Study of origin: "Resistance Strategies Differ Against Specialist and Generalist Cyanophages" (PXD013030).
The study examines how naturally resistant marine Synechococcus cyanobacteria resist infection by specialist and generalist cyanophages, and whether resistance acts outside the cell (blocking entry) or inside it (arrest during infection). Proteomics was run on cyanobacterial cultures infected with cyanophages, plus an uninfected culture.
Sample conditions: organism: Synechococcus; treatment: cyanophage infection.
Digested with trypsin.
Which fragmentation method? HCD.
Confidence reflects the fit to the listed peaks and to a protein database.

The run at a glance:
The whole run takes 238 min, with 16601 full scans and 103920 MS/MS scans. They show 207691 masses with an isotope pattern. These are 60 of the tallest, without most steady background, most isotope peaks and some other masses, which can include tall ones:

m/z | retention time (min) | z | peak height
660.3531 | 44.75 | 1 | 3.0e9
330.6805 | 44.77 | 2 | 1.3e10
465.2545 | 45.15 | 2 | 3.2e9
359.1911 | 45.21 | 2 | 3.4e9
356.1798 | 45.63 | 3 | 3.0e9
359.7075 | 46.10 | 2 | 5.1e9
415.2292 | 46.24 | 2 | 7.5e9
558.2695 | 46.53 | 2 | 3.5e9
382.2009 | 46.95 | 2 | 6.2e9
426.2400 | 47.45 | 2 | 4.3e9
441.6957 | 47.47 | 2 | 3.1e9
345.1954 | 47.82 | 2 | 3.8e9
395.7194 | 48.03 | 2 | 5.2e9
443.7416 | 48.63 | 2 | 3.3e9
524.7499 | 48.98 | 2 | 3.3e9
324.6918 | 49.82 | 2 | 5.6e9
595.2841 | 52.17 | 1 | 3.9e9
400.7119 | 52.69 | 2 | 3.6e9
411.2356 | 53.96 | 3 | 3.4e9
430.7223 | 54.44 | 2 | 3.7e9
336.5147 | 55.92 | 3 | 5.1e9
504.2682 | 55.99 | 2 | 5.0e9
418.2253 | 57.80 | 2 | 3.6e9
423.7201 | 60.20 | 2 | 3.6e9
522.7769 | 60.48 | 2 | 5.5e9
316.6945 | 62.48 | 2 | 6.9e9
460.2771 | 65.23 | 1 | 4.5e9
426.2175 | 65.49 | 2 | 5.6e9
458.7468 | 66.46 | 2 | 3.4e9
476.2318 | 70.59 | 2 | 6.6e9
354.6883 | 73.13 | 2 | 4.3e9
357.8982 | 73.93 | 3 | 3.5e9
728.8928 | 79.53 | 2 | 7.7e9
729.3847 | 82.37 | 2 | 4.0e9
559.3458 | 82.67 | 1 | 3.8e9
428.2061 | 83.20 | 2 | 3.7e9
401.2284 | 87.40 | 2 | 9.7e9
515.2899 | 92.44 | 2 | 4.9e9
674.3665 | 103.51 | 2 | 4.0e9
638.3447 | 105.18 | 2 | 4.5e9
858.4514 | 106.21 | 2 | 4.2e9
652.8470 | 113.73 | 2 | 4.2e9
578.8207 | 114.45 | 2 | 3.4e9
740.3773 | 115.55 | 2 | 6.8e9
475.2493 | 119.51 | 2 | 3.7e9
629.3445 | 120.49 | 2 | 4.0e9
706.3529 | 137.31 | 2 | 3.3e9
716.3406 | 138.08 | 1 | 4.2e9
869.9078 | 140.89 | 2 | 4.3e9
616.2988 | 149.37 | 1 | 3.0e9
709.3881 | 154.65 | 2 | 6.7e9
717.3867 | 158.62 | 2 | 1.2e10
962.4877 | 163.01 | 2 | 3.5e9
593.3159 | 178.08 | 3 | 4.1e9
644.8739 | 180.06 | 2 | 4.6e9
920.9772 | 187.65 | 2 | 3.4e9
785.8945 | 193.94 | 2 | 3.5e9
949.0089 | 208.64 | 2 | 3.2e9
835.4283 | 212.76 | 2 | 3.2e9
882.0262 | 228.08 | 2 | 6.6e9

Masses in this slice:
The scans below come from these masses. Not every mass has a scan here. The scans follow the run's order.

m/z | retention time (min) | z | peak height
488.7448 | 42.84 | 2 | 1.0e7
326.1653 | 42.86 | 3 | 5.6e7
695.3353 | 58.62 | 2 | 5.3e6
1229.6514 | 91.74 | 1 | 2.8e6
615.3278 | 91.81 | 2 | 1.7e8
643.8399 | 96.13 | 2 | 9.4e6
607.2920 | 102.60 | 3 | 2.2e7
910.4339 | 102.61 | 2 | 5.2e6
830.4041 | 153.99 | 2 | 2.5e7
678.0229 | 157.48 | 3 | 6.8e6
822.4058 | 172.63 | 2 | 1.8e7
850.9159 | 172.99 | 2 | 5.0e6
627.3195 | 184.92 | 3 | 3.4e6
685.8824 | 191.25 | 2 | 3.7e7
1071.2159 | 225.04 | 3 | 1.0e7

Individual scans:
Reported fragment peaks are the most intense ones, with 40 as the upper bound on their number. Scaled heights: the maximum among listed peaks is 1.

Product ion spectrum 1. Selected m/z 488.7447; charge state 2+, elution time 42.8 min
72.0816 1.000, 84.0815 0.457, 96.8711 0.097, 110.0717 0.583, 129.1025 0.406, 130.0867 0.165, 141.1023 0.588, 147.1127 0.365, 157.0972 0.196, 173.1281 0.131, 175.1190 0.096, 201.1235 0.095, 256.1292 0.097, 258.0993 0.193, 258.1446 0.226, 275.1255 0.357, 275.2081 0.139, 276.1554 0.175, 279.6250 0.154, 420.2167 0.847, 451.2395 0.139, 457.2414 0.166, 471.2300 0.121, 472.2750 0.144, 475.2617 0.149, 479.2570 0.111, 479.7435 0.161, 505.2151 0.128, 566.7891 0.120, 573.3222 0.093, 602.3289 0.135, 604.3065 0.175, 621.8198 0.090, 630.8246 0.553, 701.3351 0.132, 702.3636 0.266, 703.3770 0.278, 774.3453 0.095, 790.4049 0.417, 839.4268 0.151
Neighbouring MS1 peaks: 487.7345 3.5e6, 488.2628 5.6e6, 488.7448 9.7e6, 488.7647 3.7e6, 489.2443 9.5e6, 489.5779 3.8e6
First choice: HHETPVEK (0.99)
Annotation:
72.0816: immonium V
84.0815: immonium K-NH3
110.0717: immonium H
129.1025: y1-H2O+
130.0867: y1-NH3+
147.1127: y1+
258.1446: y2-H2O+
275.1255: b2+
276.1554: y2+
420.2167: y7++
472.2750: y4+
479.7435: precursor-H2O++
505.2151: b4+
573.3222: y5+
701.3351: b6+
702.3636: y6+
839.4268: y7+

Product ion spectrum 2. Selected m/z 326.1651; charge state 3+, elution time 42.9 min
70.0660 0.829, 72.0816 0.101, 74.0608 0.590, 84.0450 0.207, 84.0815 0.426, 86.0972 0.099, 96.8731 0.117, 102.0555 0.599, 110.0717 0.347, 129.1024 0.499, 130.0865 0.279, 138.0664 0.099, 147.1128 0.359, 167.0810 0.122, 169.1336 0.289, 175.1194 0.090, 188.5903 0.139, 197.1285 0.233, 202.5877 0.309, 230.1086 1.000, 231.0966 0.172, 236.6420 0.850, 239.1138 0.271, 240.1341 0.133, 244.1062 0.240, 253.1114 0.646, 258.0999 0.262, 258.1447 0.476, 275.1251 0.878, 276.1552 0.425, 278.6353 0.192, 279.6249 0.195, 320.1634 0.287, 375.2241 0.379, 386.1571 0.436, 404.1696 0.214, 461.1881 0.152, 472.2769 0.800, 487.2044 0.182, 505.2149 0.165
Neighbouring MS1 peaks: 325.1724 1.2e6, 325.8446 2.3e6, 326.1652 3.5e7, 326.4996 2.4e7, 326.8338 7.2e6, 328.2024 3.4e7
The same neutral mass as scan 1, at another charge and at about the same time. The peaks in common include that scan's b2+, b4+, y1+, y2+ and y4+.
First choice: HHETPVEK (0.90)
Annotation:
70.0660: immonium P
72.0816: immonium V
74.0608: y1++
84.0450: immonium E-H2O
84.0815: immonium K-NH3
102.0555: immonium E
110.0717: immonium H
129.1024: y1-H2O+
130.0865: y1-NH3+
138.0664: b2++
147.1128: y1+
169.1336: int. PV-CO
197.1285: int. PV
202.5877: b3++
231.0966: int. ET
236.6420: y4++
244.1062: b4-H2O++
253.1114: b4++
258.1447: y2-H2O+
275.1251: b2+
276.1552: y2+
320.1634: precursor-H2O+++
375.2241: y3+
386.1571: b3-H2O+
404.1696: b3+
472.2769: y4+
487.2044: b4-H2O+
505.2149: b4+

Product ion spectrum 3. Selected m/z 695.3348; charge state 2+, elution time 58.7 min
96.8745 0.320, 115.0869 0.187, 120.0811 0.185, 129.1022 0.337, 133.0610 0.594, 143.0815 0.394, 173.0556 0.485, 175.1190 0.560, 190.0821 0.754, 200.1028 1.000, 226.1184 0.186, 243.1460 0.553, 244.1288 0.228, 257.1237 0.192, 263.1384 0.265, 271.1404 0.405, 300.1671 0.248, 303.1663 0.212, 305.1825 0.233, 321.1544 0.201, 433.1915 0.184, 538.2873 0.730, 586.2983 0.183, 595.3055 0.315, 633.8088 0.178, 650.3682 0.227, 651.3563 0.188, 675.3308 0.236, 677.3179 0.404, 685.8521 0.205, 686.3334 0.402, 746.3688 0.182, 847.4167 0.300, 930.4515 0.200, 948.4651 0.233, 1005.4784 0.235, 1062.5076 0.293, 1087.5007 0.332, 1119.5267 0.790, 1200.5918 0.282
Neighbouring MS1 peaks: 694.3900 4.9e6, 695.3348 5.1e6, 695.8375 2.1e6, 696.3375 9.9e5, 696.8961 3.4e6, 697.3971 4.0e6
First choice: AAGAGGGTTAKDELGN (0.99)
Annotation:
115.0869: a2+
133.0610: y1+
143.0815: b2+
173.0556: y2-NH3+
190.0821: y2+
200.1028: b3+
243.1460: a4+
244.1288: int. KD
257.1237: int. AGAG
271.1404: b4+
303.1663: y3+
675.3308: y6+
686.3334: precursor-H2O++
746.3688: y7+
847.4167: y8+
930.4515: y9-H2O+
948.4651: y9+
1005.4784: y10+
1062.5076: y11+
1087.5007: b13+
1119.5267: y12+
1200.5918: b14+

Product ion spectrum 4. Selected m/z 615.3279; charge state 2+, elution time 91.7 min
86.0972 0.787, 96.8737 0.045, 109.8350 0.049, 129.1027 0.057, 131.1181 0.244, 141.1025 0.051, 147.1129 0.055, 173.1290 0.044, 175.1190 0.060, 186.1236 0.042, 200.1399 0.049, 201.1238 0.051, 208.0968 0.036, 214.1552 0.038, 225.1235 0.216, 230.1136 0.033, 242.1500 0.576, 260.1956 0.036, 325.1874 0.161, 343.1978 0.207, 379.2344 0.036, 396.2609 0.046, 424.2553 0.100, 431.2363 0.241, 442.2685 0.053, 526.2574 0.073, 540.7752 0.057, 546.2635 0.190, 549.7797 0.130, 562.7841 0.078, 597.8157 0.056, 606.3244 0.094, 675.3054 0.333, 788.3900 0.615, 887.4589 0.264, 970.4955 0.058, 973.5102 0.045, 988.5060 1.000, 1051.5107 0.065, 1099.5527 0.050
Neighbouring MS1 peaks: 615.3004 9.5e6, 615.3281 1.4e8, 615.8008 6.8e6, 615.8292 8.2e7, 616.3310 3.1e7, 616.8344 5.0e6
First choice: IQTVLEDGGAAR (0.99)
Annotation:
86.0972: immonium L/I
173.1290: int. TV-CO
175.1190: y1+
201.1238: int. TV
214.1552: a2+
225.1235: b2-NH3+
230.1136: int. QT
242.1500: b2+
325.1874: b3-H2O+
343.1978: b3+
424.2553: b4-H2O+
431.2363: y5+
442.2685: b4+
546.2635: y6+
549.7797: y11-H2O++
606.3244: precursor-H2O++
675.3054: y7+
788.3900: y8+
887.4589: y9+
970.4955: y10-H2O+
988.5060: y10+

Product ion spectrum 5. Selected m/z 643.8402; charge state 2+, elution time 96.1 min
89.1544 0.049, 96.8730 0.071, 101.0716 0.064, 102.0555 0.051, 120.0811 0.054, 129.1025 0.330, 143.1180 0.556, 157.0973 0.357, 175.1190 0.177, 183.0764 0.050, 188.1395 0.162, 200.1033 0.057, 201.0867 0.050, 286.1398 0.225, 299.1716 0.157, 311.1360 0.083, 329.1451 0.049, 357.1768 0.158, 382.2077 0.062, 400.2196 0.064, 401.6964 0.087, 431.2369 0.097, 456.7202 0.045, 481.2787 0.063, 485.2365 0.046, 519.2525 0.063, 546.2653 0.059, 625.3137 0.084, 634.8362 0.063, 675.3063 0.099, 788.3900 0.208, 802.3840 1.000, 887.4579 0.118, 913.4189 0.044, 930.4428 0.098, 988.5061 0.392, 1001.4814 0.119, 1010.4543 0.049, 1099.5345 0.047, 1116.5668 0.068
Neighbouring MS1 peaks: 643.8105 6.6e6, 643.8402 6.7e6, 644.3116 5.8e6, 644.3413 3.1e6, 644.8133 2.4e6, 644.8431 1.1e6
Compared with scan 4, this peptide measures about 57.02 Da heavier. Recurring here: that scan's y1+, y5+, y6+, y7+, y8+, y9+ and y10+. Moved by the same mass: scan 4's b2+ to 299.1716, b3+ to 400.2196.
First choice: (cam)-IQTVLEDGGAAR (0.85)
Annotation:
101.0716: immonium Q
102.0555: immonium E
143.1180: a1+
175.1190: y1+
200.1033: int. GAA
299.1716: b2+
382.2077: b3-H2O+
400.2196: b3+
431.2369: y5+
481.2787: b4-H2O+
546.2653: y6+
634.8362: precursor-H2O++
675.3063: y7+
788.3900: y8+
887.4579: y9+
988.5061: y10+
1099.5345: y11-NH3+
1116.5668: y11+

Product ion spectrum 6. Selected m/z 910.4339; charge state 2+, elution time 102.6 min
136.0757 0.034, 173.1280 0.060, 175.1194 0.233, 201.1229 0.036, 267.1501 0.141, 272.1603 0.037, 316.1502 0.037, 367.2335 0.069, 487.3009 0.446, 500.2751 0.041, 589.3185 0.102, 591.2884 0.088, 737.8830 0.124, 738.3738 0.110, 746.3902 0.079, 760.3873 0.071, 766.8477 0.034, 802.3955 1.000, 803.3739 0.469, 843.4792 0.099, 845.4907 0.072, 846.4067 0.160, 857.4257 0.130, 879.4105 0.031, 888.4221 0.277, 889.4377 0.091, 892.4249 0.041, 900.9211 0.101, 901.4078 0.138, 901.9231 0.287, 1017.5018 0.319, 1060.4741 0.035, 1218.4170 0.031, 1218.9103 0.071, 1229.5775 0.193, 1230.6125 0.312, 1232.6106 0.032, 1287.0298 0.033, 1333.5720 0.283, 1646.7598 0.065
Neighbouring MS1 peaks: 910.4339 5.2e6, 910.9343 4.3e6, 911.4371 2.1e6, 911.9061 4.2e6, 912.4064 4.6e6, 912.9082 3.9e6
First choice: TDAFRPDQESADQALR (0.99)
Annotation:
175.1194: y1+
487.3009: y4+
591.2884: b5+
760.3873: y7+
766.8477: b14++
802.3955: y14++
803.3739: b7+
889.4377: y8+
901.9231: precursor-NH3++
1017.5018: y9+
1060.4741: b9+
1229.5775: y11+
1333.5720: b12+

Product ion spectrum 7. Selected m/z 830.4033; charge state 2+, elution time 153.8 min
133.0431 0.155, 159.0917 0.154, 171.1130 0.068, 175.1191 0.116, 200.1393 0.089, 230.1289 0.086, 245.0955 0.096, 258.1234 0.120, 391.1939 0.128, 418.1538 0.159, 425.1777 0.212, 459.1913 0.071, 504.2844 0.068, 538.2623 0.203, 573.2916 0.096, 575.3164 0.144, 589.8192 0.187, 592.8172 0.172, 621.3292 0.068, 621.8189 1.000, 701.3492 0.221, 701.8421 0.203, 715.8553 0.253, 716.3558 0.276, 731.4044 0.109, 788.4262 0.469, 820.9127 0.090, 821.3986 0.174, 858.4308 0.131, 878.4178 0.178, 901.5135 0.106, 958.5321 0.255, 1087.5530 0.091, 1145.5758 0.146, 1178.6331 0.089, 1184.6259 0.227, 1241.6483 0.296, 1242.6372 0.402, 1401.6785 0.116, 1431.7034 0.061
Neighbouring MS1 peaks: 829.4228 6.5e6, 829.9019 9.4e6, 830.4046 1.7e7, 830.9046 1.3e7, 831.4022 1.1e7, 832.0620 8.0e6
First choice: GLSC(cam)PPGLGPFTM(ox)GPR (0.90)
Annotation:
133.0431: immonium C(cam)
171.1130: b2+
175.1191: y1+
573.2916: y11++
589.8192: y12-CH4SO++
621.8189: y12++
701.8421: y13++
821.3986: y7+
878.4178: y8+
1145.5758: y11+
1178.6331: y12-CH4SO+
1242.6372: y12+
Probably mixed in: WAC(cam)GPEGLGGVALSER, charge 2, m/z 829.90; its peaks: b2+ 258.1234, y3+ 391.1939, b3+ 418.1538, y5+ 575.3164, y7+ 731.4044, y8+ 788.4262, y9+ 901.5135, y10+ 958.5321, y12+ 1184.6259, y13+ 1241.6483, y14+ 1401.6785

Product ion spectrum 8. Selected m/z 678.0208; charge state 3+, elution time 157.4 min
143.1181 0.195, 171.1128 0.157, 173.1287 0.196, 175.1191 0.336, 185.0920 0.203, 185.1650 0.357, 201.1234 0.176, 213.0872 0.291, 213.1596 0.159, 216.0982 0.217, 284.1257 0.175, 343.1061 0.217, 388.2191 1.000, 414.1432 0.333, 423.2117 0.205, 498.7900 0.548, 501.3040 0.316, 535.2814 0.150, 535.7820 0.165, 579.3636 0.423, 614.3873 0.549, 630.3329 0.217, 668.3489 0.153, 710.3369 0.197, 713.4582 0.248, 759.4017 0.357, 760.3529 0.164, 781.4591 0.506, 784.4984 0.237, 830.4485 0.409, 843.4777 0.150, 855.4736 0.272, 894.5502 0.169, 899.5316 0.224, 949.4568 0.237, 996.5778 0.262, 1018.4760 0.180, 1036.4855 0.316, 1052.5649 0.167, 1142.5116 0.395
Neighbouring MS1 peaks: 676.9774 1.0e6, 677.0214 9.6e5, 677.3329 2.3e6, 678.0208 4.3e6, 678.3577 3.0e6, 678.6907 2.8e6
First choice: WVHPGDSLGSPDAVLLPGSK (0.90)
Annotation:
284.1257: int. PDA
388.2191: y4+
423.2117: b3+
498.7900: y10++
501.3040: y5+
614.3873: y6+
713.4582: y7+
784.4984: y8+
899.5316: y9+
949.4568: b9+
996.5778: y10+
1018.4760: b10-H2O+
1036.4855: b10+

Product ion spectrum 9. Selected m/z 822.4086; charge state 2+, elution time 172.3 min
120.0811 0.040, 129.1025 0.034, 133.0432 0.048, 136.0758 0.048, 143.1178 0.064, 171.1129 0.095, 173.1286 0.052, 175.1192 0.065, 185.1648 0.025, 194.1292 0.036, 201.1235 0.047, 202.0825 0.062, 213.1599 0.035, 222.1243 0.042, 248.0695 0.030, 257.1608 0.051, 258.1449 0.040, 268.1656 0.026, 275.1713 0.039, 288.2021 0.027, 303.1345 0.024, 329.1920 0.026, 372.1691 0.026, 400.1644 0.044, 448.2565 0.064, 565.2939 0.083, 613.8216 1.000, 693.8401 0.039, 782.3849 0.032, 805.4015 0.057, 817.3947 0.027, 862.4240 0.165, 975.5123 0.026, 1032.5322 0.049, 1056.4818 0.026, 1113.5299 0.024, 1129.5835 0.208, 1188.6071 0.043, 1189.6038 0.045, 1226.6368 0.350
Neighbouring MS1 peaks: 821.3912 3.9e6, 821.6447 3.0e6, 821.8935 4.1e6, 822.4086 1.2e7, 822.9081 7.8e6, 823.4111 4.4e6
Compared with scan 7, this peptide measures about 15.99 Da lighter. Shared peaks include that scan's b2+ and y1+. Moved by the same mass, divided by the ion's charge: that scan's y7+ to 805.4015, y8+ to 862.4240, y11+ to 1129.5835, y11++ to 565.2939, y12+ to 1226.6368.
First choice: GLSC(cam)PPGLGPFTMGPR (0.99)
Annotation:
120.0811: immonium F
133.0432: immonium C(cam)
143.1178: a2+
171.1129: b2+
173.1286: int. LS-CO
175.1192: y1+
201.1235: int. LS
248.0695: int. SC(cam)
258.1449: b3+
268.1656: int. PGL
329.1920: y3+
400.1644: b4-H2O+
565.2939: y11++
613.8216: y12++
693.8401: y13++
782.3849: b8+
805.4015: y7+
862.4240: y8+
975.5123: y9+
1032.5322: y10+
1129.5835: y11+
1226.6368: y12+

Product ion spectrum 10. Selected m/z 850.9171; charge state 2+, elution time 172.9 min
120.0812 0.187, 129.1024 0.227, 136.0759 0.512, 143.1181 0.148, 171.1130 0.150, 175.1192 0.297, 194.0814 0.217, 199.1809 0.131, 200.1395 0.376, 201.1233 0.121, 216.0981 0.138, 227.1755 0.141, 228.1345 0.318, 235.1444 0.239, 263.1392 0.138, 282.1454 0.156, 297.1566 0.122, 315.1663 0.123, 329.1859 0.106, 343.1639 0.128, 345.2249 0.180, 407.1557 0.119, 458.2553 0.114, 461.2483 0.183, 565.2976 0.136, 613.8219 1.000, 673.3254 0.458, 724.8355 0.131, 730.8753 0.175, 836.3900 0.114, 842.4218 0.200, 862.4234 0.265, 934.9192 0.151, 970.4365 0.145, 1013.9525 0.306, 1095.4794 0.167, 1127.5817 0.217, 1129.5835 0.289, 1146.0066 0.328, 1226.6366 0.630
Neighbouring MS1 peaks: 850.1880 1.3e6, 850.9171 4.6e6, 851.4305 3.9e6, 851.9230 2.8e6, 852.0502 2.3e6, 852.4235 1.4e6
First choice: (cam)-GLSC(cam)PPGLGPFTMGPR (0.35)
Annotation:
120.0812: immonium F
143.1181: int. GL-CO
171.1130: int. GL
175.1192: y1+
200.1395: a2+
201.1233: int. LS
228.1345: b2+
297.1566: b3-H2O+
315.1663: b3+
565.2976: y11++
613.8219: y12++
862.4234: y8+
1129.5835: y11+
1226.6366: y12+

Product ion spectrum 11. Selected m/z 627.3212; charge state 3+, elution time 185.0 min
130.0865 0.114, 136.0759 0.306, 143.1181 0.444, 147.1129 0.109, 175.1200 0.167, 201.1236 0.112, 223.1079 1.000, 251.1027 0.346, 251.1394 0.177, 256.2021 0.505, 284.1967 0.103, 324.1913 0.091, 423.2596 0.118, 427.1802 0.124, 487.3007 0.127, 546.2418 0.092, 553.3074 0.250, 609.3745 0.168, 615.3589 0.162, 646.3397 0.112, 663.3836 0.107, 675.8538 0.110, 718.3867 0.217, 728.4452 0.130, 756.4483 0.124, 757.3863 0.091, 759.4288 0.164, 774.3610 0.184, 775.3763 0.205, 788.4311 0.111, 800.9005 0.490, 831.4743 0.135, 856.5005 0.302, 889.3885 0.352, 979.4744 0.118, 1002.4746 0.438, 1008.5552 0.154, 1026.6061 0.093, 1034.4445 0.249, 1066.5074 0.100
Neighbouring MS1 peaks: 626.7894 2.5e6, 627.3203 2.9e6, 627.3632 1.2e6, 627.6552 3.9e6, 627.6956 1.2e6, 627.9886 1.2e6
First choice: (cam)-LIPAGTGFSGFEEELQK (0.40)
Annotation:
130.0865: y1-NH3+
143.1181: a1+
147.1129: y1+
256.2021: a2+
284.1967: b2+
646.3397: y5+
775.3763: y6+
979.4744: y8+
1066.5074: y9+

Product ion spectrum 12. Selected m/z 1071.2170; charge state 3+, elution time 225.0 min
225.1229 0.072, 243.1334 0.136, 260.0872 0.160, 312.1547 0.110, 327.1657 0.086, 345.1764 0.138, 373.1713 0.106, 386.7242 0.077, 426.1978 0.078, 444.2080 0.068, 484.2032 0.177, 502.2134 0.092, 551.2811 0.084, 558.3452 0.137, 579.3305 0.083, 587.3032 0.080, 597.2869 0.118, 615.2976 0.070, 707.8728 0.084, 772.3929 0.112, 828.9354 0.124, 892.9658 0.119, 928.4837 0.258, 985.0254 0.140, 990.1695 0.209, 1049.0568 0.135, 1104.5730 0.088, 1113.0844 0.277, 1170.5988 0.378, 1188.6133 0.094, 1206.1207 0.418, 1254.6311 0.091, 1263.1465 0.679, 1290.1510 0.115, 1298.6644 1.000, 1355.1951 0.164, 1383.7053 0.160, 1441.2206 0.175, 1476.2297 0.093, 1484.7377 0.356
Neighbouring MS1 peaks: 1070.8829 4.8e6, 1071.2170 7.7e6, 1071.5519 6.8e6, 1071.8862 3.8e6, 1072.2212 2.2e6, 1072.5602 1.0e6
First choice: EISN(deam)GIANADQQLAQLEQEGQTVVDQVRR picked at isotope +1 (0.90)
Annotation:
225.1229: b2-H2O+
243.1334: b2+
260.0872: int. SN(deam)G
312.1547: b3-H2O+
373.1713: int. ISN(deam)G
386.7242: y6++
484.2032: b5-H2O+
502.2134: b5+
558.3452: y4+
587.3032: a6+
597.2869: b6-H2O+
615.2976: b6+
707.8728: y12++
772.3929: y13++
828.9354: y14++
892.9658: y15++
928.4837: y16++
985.0254: y17++
1049.0568: y18++
1104.5730: y19-NH3++
1113.0844: y19++
1170.5988: y20++
1206.1207: y21++
1254.6311: y22-NH3++
1263.1465: y22++
1290.1510: y23-NH3++
1298.6644: y23++
1355.1951: y24++
1383.7053: y25++
1441.2206: y26++
1476.2297: y27-NH3++
1484.7377: y27++

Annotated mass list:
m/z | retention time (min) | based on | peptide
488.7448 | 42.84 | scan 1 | HHETPVEK
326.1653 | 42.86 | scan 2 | HHETPVEK
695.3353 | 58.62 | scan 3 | AAGAGGGTTAKDELGN
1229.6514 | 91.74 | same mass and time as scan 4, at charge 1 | IQTVLEDGGAAR
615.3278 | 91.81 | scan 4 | IQTVLEDGGAAR
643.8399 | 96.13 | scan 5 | (cam)-IQTVLEDGGAAR
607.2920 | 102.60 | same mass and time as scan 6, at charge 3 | TDAFRPDQESADQALR
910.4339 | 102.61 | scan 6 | TDAFRPDQESADQALR
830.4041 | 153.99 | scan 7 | GLSC(cam)PPGLGPFTM(ox)GPR
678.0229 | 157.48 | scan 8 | WVHPGDSLGSPDAVLLPGSK
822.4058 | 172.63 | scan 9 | GLSC(cam)PPGLGPFTMGPR
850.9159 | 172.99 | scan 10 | (cam)-GLSC(cam)PPGLGPFTMGPR (only a guess)
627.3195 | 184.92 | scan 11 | (cam)-LIPAGTGFSGFEEELQK (only a guess)
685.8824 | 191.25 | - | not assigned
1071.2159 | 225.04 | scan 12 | EISN(deam)GIANADQQLAQLEQEGQTVVDQVRR picked at isotope +1